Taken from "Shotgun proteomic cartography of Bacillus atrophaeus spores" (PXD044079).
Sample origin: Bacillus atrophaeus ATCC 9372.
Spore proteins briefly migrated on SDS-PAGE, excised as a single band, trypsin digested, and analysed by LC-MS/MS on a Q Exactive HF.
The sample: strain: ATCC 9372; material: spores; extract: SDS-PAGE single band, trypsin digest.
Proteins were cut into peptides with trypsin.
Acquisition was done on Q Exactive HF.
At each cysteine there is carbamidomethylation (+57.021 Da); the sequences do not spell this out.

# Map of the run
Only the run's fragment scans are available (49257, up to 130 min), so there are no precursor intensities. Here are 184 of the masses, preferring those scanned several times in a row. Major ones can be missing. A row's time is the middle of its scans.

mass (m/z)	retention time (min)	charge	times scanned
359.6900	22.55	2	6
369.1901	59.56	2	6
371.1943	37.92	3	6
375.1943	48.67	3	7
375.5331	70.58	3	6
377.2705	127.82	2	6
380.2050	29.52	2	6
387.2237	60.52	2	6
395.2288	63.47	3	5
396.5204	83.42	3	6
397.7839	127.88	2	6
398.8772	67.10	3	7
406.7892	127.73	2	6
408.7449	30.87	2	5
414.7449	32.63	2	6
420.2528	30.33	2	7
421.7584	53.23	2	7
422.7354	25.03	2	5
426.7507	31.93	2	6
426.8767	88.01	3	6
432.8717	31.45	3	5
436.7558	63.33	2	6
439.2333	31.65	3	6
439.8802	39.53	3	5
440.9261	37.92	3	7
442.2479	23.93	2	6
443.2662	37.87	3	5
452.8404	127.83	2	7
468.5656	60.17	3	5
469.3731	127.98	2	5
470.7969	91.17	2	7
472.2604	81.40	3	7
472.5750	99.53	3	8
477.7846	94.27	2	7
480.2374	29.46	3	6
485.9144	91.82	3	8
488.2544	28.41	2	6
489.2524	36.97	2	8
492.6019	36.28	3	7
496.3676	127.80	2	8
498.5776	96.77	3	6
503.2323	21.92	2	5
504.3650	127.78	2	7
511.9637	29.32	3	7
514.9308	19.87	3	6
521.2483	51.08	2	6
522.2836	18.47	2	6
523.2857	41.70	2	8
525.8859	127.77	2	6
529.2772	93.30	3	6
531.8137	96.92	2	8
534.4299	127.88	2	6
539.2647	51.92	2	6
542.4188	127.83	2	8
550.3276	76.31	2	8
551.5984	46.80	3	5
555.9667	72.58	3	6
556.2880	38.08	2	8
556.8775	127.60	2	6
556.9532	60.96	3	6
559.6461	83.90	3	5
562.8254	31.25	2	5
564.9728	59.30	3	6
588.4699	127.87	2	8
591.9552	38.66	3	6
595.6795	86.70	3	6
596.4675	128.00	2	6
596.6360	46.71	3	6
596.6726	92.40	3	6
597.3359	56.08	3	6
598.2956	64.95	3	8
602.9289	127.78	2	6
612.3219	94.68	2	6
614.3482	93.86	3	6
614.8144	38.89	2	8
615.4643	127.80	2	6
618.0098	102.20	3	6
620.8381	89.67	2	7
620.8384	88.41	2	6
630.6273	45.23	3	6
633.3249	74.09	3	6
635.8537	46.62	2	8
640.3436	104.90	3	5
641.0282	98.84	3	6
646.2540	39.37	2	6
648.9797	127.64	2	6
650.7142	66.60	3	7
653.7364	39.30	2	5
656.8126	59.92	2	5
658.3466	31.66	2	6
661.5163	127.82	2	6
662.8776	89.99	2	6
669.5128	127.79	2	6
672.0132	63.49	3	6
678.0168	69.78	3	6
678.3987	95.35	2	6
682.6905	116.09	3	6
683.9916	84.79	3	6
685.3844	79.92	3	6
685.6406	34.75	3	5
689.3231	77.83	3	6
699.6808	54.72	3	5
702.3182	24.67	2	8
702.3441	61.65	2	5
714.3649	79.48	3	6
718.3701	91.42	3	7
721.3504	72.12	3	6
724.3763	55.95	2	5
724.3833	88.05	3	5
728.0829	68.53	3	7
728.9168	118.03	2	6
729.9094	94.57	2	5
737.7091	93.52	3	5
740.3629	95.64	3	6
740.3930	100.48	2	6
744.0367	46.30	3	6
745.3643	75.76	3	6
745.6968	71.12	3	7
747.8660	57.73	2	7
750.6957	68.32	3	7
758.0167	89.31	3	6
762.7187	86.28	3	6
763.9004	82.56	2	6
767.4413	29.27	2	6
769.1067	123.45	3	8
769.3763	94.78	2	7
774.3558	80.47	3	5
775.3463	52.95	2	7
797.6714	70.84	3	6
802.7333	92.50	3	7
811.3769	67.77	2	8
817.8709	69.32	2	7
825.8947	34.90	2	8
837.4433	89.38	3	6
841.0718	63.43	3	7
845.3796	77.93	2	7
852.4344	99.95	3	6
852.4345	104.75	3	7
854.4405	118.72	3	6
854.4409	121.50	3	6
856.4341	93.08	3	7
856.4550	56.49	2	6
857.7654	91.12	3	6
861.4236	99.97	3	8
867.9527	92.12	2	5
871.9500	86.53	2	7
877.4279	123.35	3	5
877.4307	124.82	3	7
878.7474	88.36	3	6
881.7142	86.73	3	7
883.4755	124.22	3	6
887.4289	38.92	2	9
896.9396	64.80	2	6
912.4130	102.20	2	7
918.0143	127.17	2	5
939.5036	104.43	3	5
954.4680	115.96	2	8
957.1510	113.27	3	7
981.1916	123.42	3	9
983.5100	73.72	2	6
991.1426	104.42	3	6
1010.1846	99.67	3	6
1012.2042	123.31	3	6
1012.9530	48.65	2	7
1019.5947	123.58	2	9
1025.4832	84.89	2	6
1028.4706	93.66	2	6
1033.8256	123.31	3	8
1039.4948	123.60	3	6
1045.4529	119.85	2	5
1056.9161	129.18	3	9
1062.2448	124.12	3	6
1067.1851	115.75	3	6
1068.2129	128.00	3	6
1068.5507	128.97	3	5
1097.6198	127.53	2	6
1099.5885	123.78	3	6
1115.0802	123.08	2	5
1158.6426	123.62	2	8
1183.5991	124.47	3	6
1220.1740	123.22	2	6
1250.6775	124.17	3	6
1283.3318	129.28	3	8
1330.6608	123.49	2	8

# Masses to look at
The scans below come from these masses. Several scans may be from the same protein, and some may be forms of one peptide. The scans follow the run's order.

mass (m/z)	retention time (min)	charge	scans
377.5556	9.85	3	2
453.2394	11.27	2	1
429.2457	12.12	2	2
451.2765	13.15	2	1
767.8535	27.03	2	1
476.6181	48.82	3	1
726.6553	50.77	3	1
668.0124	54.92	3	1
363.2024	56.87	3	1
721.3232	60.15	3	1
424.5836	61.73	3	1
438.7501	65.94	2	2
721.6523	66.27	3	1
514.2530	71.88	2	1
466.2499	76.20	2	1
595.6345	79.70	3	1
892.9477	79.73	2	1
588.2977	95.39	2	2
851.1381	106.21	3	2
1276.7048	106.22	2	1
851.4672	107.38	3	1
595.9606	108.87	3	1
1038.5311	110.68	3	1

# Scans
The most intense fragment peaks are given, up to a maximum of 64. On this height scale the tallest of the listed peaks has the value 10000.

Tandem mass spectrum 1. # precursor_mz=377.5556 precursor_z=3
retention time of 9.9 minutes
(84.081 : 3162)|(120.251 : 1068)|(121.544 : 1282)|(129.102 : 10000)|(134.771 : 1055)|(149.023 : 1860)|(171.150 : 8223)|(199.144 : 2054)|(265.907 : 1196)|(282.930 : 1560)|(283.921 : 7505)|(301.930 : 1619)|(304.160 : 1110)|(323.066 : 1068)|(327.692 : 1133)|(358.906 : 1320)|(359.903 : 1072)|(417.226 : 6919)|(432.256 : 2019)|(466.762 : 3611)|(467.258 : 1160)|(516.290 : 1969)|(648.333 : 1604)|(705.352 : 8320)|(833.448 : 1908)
Assigned peaks: 84.081 -> Imm-K-NH3 | 171.150 -> a2 | 199.144 -> b2 | 304.160 -> y2 | 417.226 -> y7^2 | 432.256 -> y3 | 466.762 -> y8^2 | 516.290 -> y9^2 | 648.333 -> y5 | 705.352 -> y6 | 833.448 -> y7
Proposed peptide: VVVKGTDKER
Confidence: 0.99
Close rivals: n/a

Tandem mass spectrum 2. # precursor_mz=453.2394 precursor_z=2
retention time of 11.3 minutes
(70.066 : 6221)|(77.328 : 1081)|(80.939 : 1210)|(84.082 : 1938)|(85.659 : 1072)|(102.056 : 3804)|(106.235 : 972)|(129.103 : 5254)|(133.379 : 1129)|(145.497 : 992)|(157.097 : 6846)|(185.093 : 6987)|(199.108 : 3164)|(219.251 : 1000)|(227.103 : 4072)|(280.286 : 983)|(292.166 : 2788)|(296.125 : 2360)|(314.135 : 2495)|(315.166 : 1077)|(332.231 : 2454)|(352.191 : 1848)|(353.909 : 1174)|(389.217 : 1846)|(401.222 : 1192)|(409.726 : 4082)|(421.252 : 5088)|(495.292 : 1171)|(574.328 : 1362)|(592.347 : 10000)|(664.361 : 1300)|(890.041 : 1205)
Assigned peaks: 70.066 -> Imm-P | 84.082 -> Imm-K-NH3 | 102.056 -> Imm-E | 129.103 -> y1-H2O | 157.097 -> a2 | 185.093 -> b2 | 199.108 -> internal-PE-CO | 227.103 -> internal-PE | 292.166 -> internal-YK | 296.125 -> b3-H2O | 314.135 -> b3 | 332.231 -> y3 | 352.191 -> y6-H2O^2 | 389.217 -> internal-PYK | 409.726 -> y7^2 | 495.292 -> y4 | 592.347 -> y5
Proposed peptide: SPEPYKGK
Confidence: 0.99
Close rivals: n/a

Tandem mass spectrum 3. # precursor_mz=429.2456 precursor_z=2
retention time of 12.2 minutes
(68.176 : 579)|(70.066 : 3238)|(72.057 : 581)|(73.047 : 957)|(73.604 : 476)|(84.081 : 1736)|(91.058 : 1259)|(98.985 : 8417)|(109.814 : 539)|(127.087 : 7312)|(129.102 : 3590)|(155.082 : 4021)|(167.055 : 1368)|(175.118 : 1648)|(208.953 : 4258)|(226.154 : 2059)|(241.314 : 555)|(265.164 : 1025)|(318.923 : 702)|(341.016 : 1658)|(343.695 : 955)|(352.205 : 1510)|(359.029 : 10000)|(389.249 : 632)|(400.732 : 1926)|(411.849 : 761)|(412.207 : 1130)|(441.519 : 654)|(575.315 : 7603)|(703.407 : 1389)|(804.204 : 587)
Assigned peaks: 70.066 -> Imm-P | 84.081 -> Imm-K-NH3 | 127.087 -> a2 | 155.082 -> b2 | 175.118 -> y1 | 226.154 -> internal-PK | 265.164 -> b3-H2O | 343.695 -> y6-NH3^2 | 352.205 -> y6^2 | 389.249 -> y3 | 400.732 -> y7^2 | 575.315 -> y5 | 703.407 -> y6
Proposed peptide: GPKGELTR
Confidence: 0.99
Close rivals: n/a

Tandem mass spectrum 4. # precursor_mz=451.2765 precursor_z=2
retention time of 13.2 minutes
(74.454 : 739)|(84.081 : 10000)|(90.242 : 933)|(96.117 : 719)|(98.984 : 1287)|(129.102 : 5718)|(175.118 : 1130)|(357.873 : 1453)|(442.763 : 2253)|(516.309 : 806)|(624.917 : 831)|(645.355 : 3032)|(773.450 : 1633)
Assigned peaks: 84.081 -> Imm-K-NH3 | 175.118 -> y1 | 442.763 -> precursor-NH3^2 | 516.309 -> y4 | 645.355 -> y5 | 773.450 -> y6
Proposed peptide: KKEDLIR
Confidence: 0.99
Close rivals: n/a

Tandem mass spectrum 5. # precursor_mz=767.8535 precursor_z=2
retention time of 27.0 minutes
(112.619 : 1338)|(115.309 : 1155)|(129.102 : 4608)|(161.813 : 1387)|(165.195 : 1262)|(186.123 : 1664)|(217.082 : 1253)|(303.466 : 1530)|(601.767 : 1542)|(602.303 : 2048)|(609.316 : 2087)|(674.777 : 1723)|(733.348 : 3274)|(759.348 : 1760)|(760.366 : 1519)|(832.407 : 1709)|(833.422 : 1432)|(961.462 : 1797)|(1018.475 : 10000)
Assigned peaks: 186.123 -> internal-GK | 217.082 -> b2 | 602.303 -> y11^2 | 733.348 -> y6 | 759.348 -> precursor-NH3^2 | 832.407 -> y7 | 961.462 -> y8 | 1018.475 -> y9
Proposed peptide: DTDGKGEVSVEENR
Confidence: 0.90
Close rivals: n/a

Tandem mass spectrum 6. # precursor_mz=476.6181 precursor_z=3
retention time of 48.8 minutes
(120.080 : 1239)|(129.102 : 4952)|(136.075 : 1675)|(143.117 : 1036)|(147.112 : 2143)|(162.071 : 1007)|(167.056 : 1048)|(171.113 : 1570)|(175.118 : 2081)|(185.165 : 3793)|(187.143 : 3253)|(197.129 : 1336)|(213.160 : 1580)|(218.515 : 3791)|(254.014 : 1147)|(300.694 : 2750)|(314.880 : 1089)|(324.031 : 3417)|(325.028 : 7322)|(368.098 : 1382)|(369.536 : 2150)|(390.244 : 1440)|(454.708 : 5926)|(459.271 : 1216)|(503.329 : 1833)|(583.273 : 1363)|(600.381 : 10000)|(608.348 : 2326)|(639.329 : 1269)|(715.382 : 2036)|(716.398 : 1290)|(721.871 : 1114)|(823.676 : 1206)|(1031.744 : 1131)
Assigned peaks: 175.118 -> y1 | 185.165 -> a2 | 213.160 -> b2 | 300.694 -> y5^2 | 390.244 -> y3 | 503.329 -> y4 | 600.381 -> y5 | 608.348 -> y10^2 | 715.382 -> b6
Proposed peptide: IVKDMQLPLSKR
Confidence: 0.99
Close rivals: n/a

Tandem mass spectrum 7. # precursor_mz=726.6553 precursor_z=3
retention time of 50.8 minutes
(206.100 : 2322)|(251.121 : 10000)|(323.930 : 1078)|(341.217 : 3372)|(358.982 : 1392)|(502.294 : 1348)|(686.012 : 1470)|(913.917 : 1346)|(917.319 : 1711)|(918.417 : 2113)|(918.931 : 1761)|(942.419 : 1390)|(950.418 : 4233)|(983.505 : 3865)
Assigned peaks: 251.121 -> a2 | 502.294 -> y5 | 950.418 -> y18^2
Proposed peptide: MFGQSCHAM(ox)EPNNGVNAGIK
Confidence: 0.40
Close rivals: M(ox)FGQSCHAMEPNNGVNAGIK, probability 0.20
The site of the modification is ambiguous.

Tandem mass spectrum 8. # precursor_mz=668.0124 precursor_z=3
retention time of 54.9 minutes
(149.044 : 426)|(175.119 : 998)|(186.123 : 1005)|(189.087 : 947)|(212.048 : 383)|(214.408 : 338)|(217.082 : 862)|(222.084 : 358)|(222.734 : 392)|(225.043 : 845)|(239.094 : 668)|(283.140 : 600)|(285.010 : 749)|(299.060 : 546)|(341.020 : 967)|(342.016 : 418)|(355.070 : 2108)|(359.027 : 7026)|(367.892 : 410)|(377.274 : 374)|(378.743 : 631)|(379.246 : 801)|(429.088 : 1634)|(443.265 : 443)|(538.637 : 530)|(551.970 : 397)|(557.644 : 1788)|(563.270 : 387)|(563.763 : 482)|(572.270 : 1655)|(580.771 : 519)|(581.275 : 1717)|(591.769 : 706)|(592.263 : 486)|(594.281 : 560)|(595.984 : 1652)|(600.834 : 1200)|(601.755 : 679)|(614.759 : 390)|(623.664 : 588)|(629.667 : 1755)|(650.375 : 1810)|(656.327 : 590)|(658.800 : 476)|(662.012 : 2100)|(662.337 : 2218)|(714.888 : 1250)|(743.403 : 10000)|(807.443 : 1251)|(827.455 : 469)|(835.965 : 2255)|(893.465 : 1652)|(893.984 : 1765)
Assigned peaks: 175.119 -> y1 | 186.123 -> internal-GK | 189.087 -> a2 | 217.082 -> b2 | 378.743 -> y6^2 | 443.265 -> y7^2 | 557.644 -> y15^3 | 595.984 -> y16^3 | 600.834 -> y10^2 | 614.759 -> b12-H2O^2 | 629.667 -> y17^3 | 650.375 -> y11^2 | 662.012 -> precursor-H2O^3 | 662.337 -> precursor-NH3^3 | 714.888 -> y12^2 | 743.403 -> y13^2 | 807.443 -> y14^2 | 827.455 -> y15-NH3^2 | 835.965 -> y15^2 | 893.465 -> y16^2
Proposed peptide: DTDGKGEVSVEENRVVLR
Confidence: 0.99
Close rivals: n/a

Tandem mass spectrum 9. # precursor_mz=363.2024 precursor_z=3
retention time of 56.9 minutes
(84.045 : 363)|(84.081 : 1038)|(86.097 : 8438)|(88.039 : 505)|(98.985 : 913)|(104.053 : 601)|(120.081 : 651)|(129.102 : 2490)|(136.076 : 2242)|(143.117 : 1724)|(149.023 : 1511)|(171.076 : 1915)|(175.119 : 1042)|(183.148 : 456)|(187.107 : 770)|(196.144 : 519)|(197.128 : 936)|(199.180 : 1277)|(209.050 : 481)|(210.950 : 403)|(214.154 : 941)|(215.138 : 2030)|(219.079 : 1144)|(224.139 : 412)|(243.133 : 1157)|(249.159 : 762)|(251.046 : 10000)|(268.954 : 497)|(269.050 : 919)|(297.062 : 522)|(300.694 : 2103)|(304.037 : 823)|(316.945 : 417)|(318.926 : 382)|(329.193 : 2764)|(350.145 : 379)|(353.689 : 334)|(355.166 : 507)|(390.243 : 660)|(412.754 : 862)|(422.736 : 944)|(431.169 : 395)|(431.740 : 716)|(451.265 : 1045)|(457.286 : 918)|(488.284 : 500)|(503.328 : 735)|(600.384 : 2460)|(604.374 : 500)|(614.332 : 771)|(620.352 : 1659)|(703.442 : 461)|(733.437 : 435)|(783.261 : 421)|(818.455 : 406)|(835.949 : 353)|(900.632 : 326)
Compared with scan 6, this peptide measures about 340.25 Da lighter. Recurring here: scan 6's y1, y3, y4, y5 and y5^2.
Assigned peaks: 84.045 -> Imm-Q-NH3 | 84.081 -> Imm-K-NH3 | 86.097 -> Imm-L/I | 88.039 -> a1 | 104.053 -> Imm-M | 175.119 -> y1 | 219.079 -> a2 | 300.694 -> y5^2 | 390.243 -> y3 | 412.754 -> y7-NH3^2 | 503.328 -> y4 | 600.384 -> y5
Proposed peptide: DMQLPLSKR
Confidence: 0.95
Close rivals: n/a
Probably co-isolated: LLEIYKPGR (3+), giving 329.193 -> y3 | 457.286 -> y4 | 620.352 -> y5 | 733.437 -> y6

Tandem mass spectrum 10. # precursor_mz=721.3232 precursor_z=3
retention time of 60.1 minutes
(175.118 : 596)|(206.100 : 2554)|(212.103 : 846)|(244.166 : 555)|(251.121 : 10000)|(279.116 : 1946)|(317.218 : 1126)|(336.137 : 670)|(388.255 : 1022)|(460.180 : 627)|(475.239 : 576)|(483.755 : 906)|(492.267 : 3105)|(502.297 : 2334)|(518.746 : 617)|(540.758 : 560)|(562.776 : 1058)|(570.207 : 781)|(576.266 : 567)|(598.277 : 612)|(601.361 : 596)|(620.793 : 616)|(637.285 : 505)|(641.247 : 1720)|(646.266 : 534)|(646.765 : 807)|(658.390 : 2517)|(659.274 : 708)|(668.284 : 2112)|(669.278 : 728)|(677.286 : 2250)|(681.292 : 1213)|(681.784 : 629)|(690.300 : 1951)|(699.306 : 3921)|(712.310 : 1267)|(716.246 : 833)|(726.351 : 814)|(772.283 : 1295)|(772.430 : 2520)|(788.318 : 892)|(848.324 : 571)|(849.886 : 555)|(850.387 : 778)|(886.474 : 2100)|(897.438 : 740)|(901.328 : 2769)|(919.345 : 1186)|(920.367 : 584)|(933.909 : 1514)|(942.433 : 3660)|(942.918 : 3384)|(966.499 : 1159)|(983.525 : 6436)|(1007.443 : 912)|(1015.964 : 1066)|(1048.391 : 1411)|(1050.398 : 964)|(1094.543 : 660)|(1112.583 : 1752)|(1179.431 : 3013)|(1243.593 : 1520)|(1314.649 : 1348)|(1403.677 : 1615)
Assigned peaks: 212.103 -> internal-PN | 251.121 -> a2 | 279.116 -> b2 | 317.218 -> y3 | 336.137 -> b3 | 388.255 -> y4 | 460.180 -> b8^2 | 483.755 -> y10-NH3^2 | 492.267 -> y10^2 | 502.297 -> y5 | 601.361 -> y6 | 658.390 -> y7 | 726.351 -> y14^2 | 772.283 -> b14-H2O^2 | 772.430 -> y8 | 848.324 -> b7 | 849.886 -> y16^2 | 850.387 -> y16^2 iso1 | 886.474 -> y9 | 901.328 -> b8-H2O | 919.345 -> b8 | 933.909 -> y18-NH3^2 | 942.433 -> y18^2 | 966.499 -> y10-NH3 | 983.525 -> y10 | 1007.443 -> y19-NH3^2 | 1015.964 -> y19^2 | 1050.398 -> b9 | 1094.543 -> y11-H2O | 1112.583 -> y11 | 1179.431 -> b10 | 1243.593 -> y12 | 1314.649 -> y13
Proposed peptide: MFGQSCHAMEPNNGVNAGIK
Confidence: 0.99
Close rivals: n/a

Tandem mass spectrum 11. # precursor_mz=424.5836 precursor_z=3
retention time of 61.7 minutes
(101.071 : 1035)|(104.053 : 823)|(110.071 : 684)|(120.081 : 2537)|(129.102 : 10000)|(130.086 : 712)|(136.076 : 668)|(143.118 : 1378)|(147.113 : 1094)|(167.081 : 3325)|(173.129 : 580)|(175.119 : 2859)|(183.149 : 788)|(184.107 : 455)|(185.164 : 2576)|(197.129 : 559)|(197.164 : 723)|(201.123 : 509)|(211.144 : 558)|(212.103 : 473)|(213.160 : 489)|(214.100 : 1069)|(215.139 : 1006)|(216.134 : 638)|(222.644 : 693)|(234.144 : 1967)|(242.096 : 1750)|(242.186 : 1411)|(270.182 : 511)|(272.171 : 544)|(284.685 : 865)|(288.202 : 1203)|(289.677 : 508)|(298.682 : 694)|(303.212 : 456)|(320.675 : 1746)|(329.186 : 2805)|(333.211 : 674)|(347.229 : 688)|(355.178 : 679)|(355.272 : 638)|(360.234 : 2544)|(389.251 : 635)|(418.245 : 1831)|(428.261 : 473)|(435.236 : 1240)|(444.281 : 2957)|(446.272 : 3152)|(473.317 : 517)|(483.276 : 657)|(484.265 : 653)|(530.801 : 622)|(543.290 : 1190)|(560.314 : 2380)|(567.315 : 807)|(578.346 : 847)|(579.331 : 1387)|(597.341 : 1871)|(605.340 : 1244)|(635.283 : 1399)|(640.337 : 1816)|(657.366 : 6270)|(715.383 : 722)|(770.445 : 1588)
Compared with scan 6, this peptide measures about 156.10 Da lighter. Shared peaks include that scan's b2 and b6. Moved by the same mass, divided by the ion's charge: scan 6's y3 to 234.144 (y2 here), y4 to 347.229 (y3 here), y5 to 444.281 (y4 here), y5^2 to 222.644 (y4^2 here).
Assigned peaks: 101.071 -> Imm-Q | 104.053 -> Imm-M | 129.102 -> y1-H2O | 130.086 -> y1-NH3 | 147.113 -> y1 | 185.164 -> a2 | 213.160 -> b2 | 216.134 -> y2-H2O | 222.644 -> y4^2 | 234.144 -> y2 | 270.182 -> y5-H2O^2 | 347.229 -> y3 | 444.281 -> y4 | 715.383 -> b6
Proposed peptide: IVKDMQLPLSK
Confidence: 0.95
Close rivals: n/a
Probably co-isolated: QMLKLPNGTIR (3+), giving 175.119 -> y1 | 288.202 -> y2 | 389.251 -> y3 | 446.272 -> y4 | 560.314 -> y5 | 657.366 -> y6

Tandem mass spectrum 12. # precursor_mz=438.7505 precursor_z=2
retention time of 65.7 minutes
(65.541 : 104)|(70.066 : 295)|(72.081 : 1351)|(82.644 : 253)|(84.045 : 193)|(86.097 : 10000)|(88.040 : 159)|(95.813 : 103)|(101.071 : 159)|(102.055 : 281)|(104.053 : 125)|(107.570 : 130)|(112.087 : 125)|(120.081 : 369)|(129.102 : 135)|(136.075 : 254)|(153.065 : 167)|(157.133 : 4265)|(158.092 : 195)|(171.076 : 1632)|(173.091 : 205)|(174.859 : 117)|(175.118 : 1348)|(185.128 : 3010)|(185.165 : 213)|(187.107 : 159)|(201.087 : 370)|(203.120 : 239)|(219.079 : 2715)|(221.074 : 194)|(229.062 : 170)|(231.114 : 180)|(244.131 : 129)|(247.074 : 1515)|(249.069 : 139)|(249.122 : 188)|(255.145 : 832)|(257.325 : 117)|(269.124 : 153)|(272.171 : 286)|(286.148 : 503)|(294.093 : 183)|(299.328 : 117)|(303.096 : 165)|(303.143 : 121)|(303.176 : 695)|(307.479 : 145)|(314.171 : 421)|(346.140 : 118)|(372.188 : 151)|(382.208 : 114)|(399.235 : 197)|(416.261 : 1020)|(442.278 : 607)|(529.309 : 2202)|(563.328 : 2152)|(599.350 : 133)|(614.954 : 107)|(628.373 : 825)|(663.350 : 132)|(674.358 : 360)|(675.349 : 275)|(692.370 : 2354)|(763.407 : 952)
Assigned peaks: 84.045 -> Imm-E-H2O | 86.097 -> Imm-L/I | 101.071 -> Imm-Q | 102.055 -> Imm-E | 112.087 -> Imm-R-NH3 | 120.081 -> Imm-F | 157.133 -> a2 | 158.092 -> y1-NH3 | 173.091 -> internal-AE-CO | 175.118 -> y1 | 185.128 -> b2 | 201.087 -> internal-AE | 286.148 -> y2-NH3 | 303.176 -> y2 | 314.171 -> b3 | 382.208 -> y6^2 | 399.235 -> y3-NH3 | 416.261 -> y3 | 563.328 -> y4 | 674.358 -> y5-H2O | 675.349 -> y5-NH3 | 692.370 -> y5 | 763.407 -> y6
Proposed peptide: LAEFLQR
Confidence: 0.99
Close rivals: n/a
Probably co-isolated: DMVSGLPR (2+), giving 247.074 -> b2 | 272.171 -> y2 | 346.140 -> b3 | 442.278 -> y4 | 529.309 -> y5 | 628.373 -> y6

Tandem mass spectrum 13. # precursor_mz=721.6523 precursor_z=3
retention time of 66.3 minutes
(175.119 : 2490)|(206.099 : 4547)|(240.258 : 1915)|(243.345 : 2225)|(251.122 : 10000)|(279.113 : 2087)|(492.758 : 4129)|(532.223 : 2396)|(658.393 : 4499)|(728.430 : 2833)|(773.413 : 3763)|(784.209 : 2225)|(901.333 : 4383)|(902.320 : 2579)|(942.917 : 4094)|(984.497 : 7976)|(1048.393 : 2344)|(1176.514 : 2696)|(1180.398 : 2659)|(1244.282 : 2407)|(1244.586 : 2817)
Relative to scan 10, the neutral mass is about 0.99 Da heavier. Shared peaks include that scan's b2 and y7. Shifted by that mass, divided by the ion's charge: scan 10's y8 to 773.413, y10 to 984.497, y10^2 to 492.758, y12 to 1244.586, y18^2 to 942.917.
Assigned peaks: 251.122 -> a2 | 279.113 -> b2 | 492.758 -> y10^2 | 658.393 -> y7 | 773.413 -> y8 | 901.333 -> b8-H2O | 902.320 -> b8-NH3 | 942.917 -> y18^2 | 984.497 -> y10 | 1244.586 -> y12
Proposed peptide: MFGQSCHAMEPNN(deam)GVNAGIK
Confidence: 0.85
Close rivals: n/a

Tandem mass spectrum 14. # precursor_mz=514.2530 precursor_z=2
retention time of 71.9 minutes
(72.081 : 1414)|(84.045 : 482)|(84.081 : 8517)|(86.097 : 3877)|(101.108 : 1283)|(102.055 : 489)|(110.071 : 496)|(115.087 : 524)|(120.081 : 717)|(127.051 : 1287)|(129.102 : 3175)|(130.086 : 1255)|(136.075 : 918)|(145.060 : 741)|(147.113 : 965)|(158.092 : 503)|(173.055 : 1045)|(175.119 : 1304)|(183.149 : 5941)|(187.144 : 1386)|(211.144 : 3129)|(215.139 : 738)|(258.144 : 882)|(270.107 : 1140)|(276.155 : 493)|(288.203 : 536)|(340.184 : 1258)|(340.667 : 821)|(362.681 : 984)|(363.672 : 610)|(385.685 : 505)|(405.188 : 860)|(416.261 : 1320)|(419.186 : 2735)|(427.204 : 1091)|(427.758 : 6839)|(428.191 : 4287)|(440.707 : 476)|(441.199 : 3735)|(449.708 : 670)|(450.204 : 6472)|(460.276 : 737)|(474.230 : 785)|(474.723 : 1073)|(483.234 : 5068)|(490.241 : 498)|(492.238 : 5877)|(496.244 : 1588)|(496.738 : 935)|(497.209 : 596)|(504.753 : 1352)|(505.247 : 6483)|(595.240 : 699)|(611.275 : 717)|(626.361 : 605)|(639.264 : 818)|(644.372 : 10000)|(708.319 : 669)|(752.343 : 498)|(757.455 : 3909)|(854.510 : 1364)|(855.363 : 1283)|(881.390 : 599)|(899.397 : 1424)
Assigned peaks: none made
Proposed peptide: unidentified
A peptide near this m/z would explain some peaks: GDPLEVQIR (2+), giving 173.055 -> b2 | 175.119 -> y1 | 270.107 -> b3 | 288.203 -> y2 | 416.261 -> y3 | 644.372 -> y5 | 757.455 -> y6 | 854.510 -> y7

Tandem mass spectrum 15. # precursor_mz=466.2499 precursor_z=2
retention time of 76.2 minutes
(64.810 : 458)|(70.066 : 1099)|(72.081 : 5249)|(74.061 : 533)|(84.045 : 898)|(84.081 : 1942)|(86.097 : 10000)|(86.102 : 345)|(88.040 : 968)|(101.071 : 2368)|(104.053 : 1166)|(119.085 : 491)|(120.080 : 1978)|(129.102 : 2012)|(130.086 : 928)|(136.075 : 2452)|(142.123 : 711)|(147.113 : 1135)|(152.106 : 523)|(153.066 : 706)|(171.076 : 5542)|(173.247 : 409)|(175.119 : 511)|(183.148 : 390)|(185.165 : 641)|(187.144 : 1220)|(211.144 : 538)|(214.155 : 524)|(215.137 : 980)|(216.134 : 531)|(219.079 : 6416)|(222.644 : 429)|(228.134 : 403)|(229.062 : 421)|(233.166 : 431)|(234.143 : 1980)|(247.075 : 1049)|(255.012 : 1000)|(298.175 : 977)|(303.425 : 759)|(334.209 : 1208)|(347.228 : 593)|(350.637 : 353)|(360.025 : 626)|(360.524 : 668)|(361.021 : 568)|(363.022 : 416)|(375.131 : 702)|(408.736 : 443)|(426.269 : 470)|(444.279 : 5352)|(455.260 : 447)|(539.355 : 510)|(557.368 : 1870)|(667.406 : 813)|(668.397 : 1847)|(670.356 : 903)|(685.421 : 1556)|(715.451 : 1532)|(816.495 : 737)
Compared with scan 9, this peptide measures about 156.10 Da lighter. Moved by the same mass, divided by the ion's charge: that scan's y3 to 234.143 (y2 here), y4 to 347.228 (y3 here), y5 to 444.279 (y4 here), y5^2 to 222.644 (y4^2 here).
Assigned peaks: 70.066 -> Imm-P | 84.045 -> Imm-Q-NH3 | 84.081 -> Imm-K-NH3 | 86.097 -> Imm-L/I | 88.040 -> a1 | 101.071 -> Imm-Q | 104.053 -> Imm-M | 129.102 -> y1-H2O | 130.086 -> y1-NH3 | 147.113 -> y1 | 183.148 -> internal-LP-CO | 211.144 -> internal-LP | 216.134 -> y2-H2O | 219.079 -> a2 | 222.644 -> y4^2 | 229.062 -> b2-H2O | 234.143 -> y2 | 247.075 -> b2 | 298.175 -> internal-PLS | 334.209 -> y6-H2O^2 | 347.228 -> y3 | 375.131 -> b3 | 408.736 -> y7^2 | 426.269 -> y4-H2O | 444.279 -> y4 | 539.355 -> y5-H2O | 557.368 -> y5 | 667.406 -> y6-H2O | 668.397 -> y6-NH3 | 685.421 -> y6
Proposed peptide: DMQLPLSK
Confidence: 0.99
Close rivals: n/a

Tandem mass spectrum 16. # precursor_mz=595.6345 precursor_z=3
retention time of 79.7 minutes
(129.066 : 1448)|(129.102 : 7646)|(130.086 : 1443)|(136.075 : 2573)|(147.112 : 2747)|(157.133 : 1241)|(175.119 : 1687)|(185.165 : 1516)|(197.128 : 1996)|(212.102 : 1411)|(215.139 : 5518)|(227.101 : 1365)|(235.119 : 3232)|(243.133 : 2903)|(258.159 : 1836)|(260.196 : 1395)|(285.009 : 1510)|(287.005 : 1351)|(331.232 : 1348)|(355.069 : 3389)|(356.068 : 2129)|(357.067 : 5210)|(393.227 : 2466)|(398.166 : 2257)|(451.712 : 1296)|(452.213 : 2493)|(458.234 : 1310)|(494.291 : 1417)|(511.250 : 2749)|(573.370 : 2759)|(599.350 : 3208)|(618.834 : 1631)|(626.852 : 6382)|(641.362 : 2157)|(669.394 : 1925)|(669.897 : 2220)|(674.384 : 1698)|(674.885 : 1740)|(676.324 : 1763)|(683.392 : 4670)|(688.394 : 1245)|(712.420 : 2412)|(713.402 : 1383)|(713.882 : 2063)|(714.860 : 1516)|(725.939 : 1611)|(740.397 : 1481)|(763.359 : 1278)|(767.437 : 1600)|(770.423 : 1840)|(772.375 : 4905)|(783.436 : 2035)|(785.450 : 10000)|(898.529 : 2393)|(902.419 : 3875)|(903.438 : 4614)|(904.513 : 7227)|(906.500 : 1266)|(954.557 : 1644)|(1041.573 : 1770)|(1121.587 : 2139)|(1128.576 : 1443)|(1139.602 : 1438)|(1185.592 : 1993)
Assigned peaks: 129.066 -> b2 | 129.102 -> y1-H2O | 130.086 -> y1-NH3 | 136.075 -> Imm-Y | 147.112 -> y1 | 260.196 -> y2 | 331.232 -> y3 | 494.291 -> y4 | 641.362 -> y5 | 714.860 -> y13^2 | 772.375 -> y14^2 | 783.436 -> y7 | 1121.587 -> y11-CH4SO | 1128.576 -> y10 | 1185.592 -> y11
Proposed peptide: GAIDDKGPTM(ox)AAFYALK
Confidence: 0.99
Close rivals: n/a

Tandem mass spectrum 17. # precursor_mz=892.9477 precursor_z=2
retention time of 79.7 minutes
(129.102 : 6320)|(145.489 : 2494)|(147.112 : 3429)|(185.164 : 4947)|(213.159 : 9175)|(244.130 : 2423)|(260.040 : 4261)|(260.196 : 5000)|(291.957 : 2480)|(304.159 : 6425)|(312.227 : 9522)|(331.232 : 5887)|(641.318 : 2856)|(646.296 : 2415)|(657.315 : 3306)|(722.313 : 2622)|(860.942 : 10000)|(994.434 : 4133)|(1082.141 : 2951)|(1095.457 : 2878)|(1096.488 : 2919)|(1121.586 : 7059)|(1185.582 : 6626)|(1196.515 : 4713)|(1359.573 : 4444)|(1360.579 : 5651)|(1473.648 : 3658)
The same neutral mass as scan 16, in a different charge state and at about the same time. Shared peaks include scan 16's y1, y2, y3 and y11.
Assigned peaks: 129.102 -> y1-H2O | 147.112 -> y1 | 260.196 -> y2 | 331.232 -> y3 | 646.296 -> b13^2 | 657.315 -> b7 | 860.942 -> precursor-CH4SO^2 | 1121.586 -> y11-CH4SO | 1185.582 -> y11
Proposed peptide: GAIDDKGPTM(ox)AAFYALK
Confidence: 0.90
Close rivals: n/a

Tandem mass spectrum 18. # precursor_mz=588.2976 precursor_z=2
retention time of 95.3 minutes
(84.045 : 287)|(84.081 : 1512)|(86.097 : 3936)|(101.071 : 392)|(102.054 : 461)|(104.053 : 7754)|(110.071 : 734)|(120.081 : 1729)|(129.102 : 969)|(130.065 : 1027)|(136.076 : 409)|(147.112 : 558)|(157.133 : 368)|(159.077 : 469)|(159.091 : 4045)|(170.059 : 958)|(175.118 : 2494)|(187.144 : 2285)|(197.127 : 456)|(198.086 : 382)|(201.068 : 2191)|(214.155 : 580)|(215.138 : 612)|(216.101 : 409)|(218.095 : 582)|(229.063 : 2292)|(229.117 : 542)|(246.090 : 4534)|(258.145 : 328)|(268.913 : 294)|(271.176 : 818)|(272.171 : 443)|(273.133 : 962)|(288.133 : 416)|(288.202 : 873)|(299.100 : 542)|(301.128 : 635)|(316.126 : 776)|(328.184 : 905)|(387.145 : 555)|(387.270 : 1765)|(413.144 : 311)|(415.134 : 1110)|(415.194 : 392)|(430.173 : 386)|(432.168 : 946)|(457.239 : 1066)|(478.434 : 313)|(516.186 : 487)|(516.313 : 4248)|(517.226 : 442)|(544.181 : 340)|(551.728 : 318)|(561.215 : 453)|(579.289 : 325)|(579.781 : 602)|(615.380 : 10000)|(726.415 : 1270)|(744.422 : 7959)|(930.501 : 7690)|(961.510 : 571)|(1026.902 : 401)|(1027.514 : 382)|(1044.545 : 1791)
Assigned peaks: 84.045 -> Imm-E-H2O | 86.097 -> Imm-L/I | 102.054 -> Imm-E | 104.053 -> Imm-M | 159.091 -> Imm-W | 175.118 -> y1 | 218.095 -> a2 | 229.063 -> b2-NH3 | 229.117 -> internal-EV | 246.090 -> b2 | 271.176 -> y2-NH3 | 273.133 -> internal-NW-CO | 288.133 -> internal-WE-CO | 288.202 -> y2 | 301.128 -> internal-NW | 316.126 -> internal-WE | 328.184 -> internal-VEV | 387.270 -> y3 | 415.194 -> internal-WEV | 430.173 -> internal-NWE | 432.168 -> b3 | 457.239 -> y7-NH3^2 | 516.313 -> y4 | 544.181 -> b4-NH3 | 561.215 -> b4 | 579.289 -> precursor-H2O^2 | 579.781 -> precursor-NH3^2 | 615.380 -> y5 | 726.415 -> y6-H2O | 744.422 -> y6 | 930.501 -> y7 | 1027.514 -> y8-NH3 | 1044.545 -> y8
Proposed peptide: MNWEVEVIR
Confidence: 0.99
Close rivals: n/a

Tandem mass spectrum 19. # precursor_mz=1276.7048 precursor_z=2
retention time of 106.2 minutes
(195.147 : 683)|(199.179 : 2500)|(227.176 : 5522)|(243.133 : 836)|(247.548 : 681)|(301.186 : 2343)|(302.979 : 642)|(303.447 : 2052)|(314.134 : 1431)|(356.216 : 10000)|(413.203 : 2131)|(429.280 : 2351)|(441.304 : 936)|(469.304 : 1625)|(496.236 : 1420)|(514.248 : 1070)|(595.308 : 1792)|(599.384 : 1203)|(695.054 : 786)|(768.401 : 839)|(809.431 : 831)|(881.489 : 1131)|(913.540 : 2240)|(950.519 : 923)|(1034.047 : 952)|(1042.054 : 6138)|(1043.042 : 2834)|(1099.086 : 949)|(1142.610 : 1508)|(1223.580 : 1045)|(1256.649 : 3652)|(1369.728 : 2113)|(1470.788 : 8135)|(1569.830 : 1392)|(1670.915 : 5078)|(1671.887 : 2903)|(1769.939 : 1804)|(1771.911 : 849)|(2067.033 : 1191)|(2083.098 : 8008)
Assigned peaks: 199.179 -> a2 | 227.176 -> b2 | 243.133 -> internal-LE | 301.186 -> y3 | 314.134 -> internal-PSE | 356.216 -> b3 | 413.203 -> internal-PSEV | 429.280 -> y4 | 441.304 -> a4 | 469.304 -> b4 | 514.248 -> internal-PSEVT | 599.384 -> y6 | 881.489 -> b8 | 913.540 -> y9 | 1042.054 -> y20^2 | 1142.610 -> y11 | 1256.649 -> y12 | 1369.728 -> y13 | 1470.788 -> y14 | 1569.830 -> y15 | 1670.915 -> y16 | 2083.098 -> y20
Proposed peptide: LLEIPSEVTVTLNNDNTVAVKGPK with an M+1 precursor
Confidence: 0.99
Close rivals: n/a

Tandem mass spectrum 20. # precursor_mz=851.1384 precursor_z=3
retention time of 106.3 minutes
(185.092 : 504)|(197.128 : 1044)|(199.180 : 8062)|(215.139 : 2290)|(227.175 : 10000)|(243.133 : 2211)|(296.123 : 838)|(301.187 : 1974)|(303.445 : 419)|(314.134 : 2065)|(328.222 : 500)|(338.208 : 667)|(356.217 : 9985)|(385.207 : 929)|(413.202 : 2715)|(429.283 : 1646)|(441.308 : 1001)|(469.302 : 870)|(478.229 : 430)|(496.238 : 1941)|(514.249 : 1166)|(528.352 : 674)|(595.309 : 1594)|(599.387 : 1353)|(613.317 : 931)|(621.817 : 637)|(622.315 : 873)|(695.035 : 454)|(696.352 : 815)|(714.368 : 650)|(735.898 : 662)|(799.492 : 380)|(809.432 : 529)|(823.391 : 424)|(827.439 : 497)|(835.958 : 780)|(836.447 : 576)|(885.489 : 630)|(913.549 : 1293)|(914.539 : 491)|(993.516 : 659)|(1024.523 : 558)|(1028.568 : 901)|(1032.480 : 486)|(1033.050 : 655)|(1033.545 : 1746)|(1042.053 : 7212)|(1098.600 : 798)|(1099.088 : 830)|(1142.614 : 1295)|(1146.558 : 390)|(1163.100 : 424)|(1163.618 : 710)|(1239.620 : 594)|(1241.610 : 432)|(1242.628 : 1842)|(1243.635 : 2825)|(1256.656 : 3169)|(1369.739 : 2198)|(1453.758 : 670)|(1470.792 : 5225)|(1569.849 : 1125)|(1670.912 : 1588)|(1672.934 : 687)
Assigned peaks: 185.092 -> internal-PS | 197.128 -> internal-TL-H2O | 199.180 -> a2 | 215.139 -> internal-TL | 227.175 -> b2 | 243.133 -> internal-LE | 296.123 -> internal-PSE-H2O | 301.187 -> y3 | 314.134 -> internal-PSE | 328.222 -> a3 | 338.208 -> b3-H2O | 356.217 -> b3 | 413.202 -> internal-PSEV | 429.283 -> y4 | 441.308 -> a4 | 469.302 -> b4 | 514.249 -> internal-PSEVT | 528.352 -> y5 | 599.387 -> y6 | 613.317 -> internal-PSEVTV | 735.898 -> y14^2 | 799.492 -> y8 | 827.439 -> y16-NH3^2 | 835.958 -> y16^2 | 885.489 -> y17^2 | 913.549 -> y9 | 993.516 -> y19^2 | 1028.568 -> y10 | 1033.050 -> y20-H2O^2 | 1033.545 -> y20-NH3^2 | 1042.053 -> y20^2 | 1098.600 -> y21^2 | 1142.614 -> y11 | 1163.100 -> y22^2 | 1239.620 -> y12-NH3 | 1256.656 -> y12 | 1369.739 -> y13 | 1453.758 -> y14-NH3 | 1470.792 -> y14 | 1569.849 -> y15 | 1670.912 -> y16
Proposed peptide: LLEIPSEVTVTLNNDNTVAVKGPK
Confidence: 0.99
Close rivals: n/a

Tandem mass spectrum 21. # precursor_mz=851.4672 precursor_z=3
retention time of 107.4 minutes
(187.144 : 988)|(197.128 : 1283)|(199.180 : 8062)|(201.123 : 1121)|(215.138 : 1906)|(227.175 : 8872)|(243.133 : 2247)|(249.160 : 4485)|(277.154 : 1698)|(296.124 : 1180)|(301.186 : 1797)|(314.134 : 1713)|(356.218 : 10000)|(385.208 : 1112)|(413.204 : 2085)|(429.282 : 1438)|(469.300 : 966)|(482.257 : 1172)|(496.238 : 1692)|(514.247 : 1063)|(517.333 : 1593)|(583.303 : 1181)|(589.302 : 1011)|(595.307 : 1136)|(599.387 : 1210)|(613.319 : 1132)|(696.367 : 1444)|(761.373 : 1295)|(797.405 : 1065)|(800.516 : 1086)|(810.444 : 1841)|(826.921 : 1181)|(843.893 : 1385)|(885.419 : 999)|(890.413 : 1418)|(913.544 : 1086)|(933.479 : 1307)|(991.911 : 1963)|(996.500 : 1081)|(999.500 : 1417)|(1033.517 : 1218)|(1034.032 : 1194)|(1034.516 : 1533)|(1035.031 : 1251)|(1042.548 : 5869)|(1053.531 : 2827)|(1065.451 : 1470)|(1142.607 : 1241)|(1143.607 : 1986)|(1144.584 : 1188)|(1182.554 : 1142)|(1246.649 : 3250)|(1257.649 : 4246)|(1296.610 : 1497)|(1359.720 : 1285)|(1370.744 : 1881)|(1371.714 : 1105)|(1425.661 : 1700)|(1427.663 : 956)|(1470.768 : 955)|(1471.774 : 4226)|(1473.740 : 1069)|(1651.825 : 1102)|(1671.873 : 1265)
Relative to scan 20, this peptide measures about 0.99 Da heavier. Shared peaks include scan 20's b2, b3, b4, y3, y4, y6, y9 and y11. Moved by the same mass, divided by the ion's charge: scan 20's y12 to 1257.649, y14 to 1471.774, y16 to 1671.873, y20^2 to 1042.548.
Assigned peaks: 187.144 -> internal-TL-CO | 197.128 -> internal-TL-H2O | 199.180 -> a2 | 201.123 -> internal-VT | 215.138 -> internal-TL | 227.175 -> b2 | 243.133 -> internal-LE | 296.124 -> internal-PSE-H2O | 301.186 -> y3 | 314.134 -> internal-PSE | 356.218 -> b3 | 413.204 -> internal-PSEV | 429.282 -> y4 | 469.300 -> b4 | 514.247 -> internal-PSEVT | 599.387 -> y6 | 613.319 -> internal-PSEVTV | 913.544 -> y9 | 1034.032 -> y20-NH3^2 | 1042.548 -> y20^2 | 1142.607 -> y11 | 1257.649 -> y12 | 1471.774 -> y14 | 1671.873 -> y16
Proposed peptide: LLEIPSEVTVTLN(deam)NDNTVAVKGPK
Confidence: 0.60
Close rivals: LLEIPSEVTVTLNN(deam)DNTVAVKGPK, probability 0.40
The site of the modification is ambiguous.

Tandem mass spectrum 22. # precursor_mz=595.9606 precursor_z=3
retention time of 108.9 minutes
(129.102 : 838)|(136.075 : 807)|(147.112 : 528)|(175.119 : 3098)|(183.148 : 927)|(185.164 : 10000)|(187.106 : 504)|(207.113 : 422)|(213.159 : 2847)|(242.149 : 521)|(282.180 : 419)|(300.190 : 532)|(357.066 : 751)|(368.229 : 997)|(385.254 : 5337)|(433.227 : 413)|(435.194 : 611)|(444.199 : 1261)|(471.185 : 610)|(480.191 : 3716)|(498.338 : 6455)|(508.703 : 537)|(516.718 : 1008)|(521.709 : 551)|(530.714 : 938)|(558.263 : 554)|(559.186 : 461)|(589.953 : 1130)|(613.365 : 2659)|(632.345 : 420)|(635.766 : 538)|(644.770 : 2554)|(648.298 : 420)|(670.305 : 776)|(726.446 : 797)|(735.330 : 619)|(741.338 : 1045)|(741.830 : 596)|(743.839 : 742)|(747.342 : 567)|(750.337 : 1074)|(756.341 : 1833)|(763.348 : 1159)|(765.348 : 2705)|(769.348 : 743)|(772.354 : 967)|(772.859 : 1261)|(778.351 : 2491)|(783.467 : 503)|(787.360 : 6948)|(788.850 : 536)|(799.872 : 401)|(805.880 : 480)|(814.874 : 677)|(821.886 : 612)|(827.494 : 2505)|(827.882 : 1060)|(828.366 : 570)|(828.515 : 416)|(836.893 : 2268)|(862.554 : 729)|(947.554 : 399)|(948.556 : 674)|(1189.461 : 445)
Assigned peaks: 129.102 -> y1-H2O | 136.075 -> Imm-Y | 147.112 -> y1 | 558.263 -> y15^3 | 589.953 -> precursor-H2O^3 | 827.882 -> y15-H2O^2 | 828.366 -> y15-NH3^2 | 836.893 -> y15^2
Proposed peptide: ITNNPETTYFVGSSQK
Confidence: 0.60
Close rivals: n/a

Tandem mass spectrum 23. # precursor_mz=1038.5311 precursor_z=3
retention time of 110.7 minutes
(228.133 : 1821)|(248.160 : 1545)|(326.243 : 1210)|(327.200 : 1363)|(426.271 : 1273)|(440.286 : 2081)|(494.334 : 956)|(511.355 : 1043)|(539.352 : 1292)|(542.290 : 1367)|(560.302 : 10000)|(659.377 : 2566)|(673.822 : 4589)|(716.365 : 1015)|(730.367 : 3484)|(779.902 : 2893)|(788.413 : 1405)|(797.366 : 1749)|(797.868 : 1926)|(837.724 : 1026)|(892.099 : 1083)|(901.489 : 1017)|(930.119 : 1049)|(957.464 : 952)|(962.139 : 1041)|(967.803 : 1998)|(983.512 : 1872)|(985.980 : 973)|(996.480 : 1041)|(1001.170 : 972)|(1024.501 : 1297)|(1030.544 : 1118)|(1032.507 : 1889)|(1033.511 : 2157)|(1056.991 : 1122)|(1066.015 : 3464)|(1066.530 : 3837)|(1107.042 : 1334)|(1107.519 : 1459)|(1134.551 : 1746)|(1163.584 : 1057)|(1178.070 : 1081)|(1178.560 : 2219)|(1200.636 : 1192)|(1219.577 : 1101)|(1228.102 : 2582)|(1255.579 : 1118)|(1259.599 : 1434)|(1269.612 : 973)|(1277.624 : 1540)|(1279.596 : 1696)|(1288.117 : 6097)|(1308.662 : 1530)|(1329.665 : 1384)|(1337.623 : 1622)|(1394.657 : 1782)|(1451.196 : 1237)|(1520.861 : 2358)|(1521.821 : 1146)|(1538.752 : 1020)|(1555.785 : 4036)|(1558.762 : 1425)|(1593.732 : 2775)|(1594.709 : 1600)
Assigned peaks: 228.133 -> internal-LN | 248.160 -> y2 | 326.243 -> b3 | 327.200 -> internal-VLN | 426.271 -> internal-VLNV | 440.286 -> b4 | 511.355 -> a5 | 539.352 -> b5 | 542.290 -> y5-H2O | 560.302 -> y5 | 659.377 -> y6 | 673.822 -> b12^2 | 730.367 -> b13^2 | 779.902 -> b14^2 | 788.413 -> y7 | 901.489 -> y8 | 930.119 -> y25^3 | 957.464 -> b17^2 | 967.803 -> y26^3 | 983.512 -> b9 | 985.980 -> b18^2 | 1030.544 -> y9 | 1032.507 -> precursor-H2O^3 | 1033.511 -> b19-H2O^2 | 1066.015 -> y19^2 | 1107.042 -> b20^2 | 1134.551 -> y20^2 | 1163.584 -> b21^2 | 1178.070 -> y21^2 | 1200.636 -> y11 | 1219.577 -> b22-NH3^2 | 1228.102 -> b22^2 | 1259.599 -> y22^2 | 1277.624 -> b23^2 | 1279.596 -> y23-NH3^2 | 1288.117 -> y23^2 | 1329.665 -> y12 | 1337.623 -> y24^2 | 1394.657 -> y25^2 | 1451.196 -> y26^2 | 1538.752 -> y14-NH3 | 1555.785 -> y14
Proposed peptide: LVLNVGYSHPVEIVPEEGIEIEVPSQTK + a potassium ion in place of a proton (+37.956 Da) (site open)
Confidence: 0.90
Close rivals: n/a

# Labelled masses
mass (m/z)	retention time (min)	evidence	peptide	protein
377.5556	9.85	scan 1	VVVKGTDKER	rplF
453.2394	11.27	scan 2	SPEPYKGK	rplF
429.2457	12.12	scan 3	GPKGELTR	rplF
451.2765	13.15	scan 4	KKEDLIR	Dipeptidase PepV (A0ABN3ZEQ4)
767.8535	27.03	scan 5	DTDGKGEVSVEENR	Dipeptidase PepV (A0ABN3ZEQ4)
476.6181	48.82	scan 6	IVKDMQLPLSKR	Dipeptidase PepV (A0ABN3ZEQ4)
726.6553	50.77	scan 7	MFGQSCHAM(ox)EPNNGVNAGIK (only a guess)	Dipeptidase PepV (A0ABN3ZEQ4), if the peptide is right
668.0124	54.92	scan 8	DTDGKGEVSVEENRVVLR	Dipeptidase PepV (A0ABN3ZEQ4)
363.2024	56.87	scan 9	DMQLPLSKR	Dipeptidase PepV (A0ABN3ZEQ4)
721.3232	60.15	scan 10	MFGQSCHAMEPNNGVNAGIK	Dipeptidase PepV (A0ABN3ZEQ4)
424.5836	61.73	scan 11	IVKDMQLPLSK	Dipeptidase PepV (A0ABN3ZEQ4)
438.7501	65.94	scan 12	LAEFLQR	Dipeptidase PepV (A0ABN3ZEQ4)
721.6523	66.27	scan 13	MFGQSCHAMEPNN(deam)GVNAGIK	Dipeptidase PepV (A0ABN3ZEQ4)
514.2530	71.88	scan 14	unknown	-
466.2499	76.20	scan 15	DMQLPLSK	Dipeptidase PepV (A0ABN3ZEQ4)
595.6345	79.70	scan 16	GAIDDKGPTM(ox)AAFYALK	Dipeptidase PepV (A0ABN3ZEQ4)
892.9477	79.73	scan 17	GAIDDKGPTM(ox)AAFYALK	Dipeptidase PepV (A0ABN3ZEQ4)
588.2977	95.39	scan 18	MNWEVEVIR	Dipeptidase PepV (A0ABN3ZEQ4)
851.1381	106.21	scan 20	LLEIPSEVTVTLNNDNTVAVKGPK	rplF
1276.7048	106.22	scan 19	LLEIPSEVTVTLNNDNTVAVKGPK with an M+1 precursor	rplF
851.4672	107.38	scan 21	LLEIPSEVTVTLN(deam)NDNTVAVKGPK (site uncertain)	rplF
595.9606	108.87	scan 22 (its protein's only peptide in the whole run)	ITNNPETTYFVGSSQK (uncertain)	Penicillin-binding endopeptidase X (A0ABM5LWJ6), if the peptide is right (rests on one peptide)
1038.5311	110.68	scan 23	LVLNVGYSHPVEIVPEEGIEIEVPSQTK with a potassium ion in place of a proton (+37.956 Da); the site is not settled	rplF

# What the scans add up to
- Scans 1, 2, 3, 19, 20, 21 and 23: 5 peptides of Large ribosomal subunit protein uL6 (rplF, A0ABM5M3Q7). These scans cover residues 8-36, 104-141 and 154-161 of its 179 residues.
- Scans 4, 5, 6, 8, 9, 10, 11, 12, 13, 15, 16, 17 and 18: 11 peptides of Dipeptidase PepV (BATR1942_12795, A0ABN3ZEQ4). These scans cover residues 1-16, 113-141 and 244-288 of its 463 residues. Scan 7 may belong here too.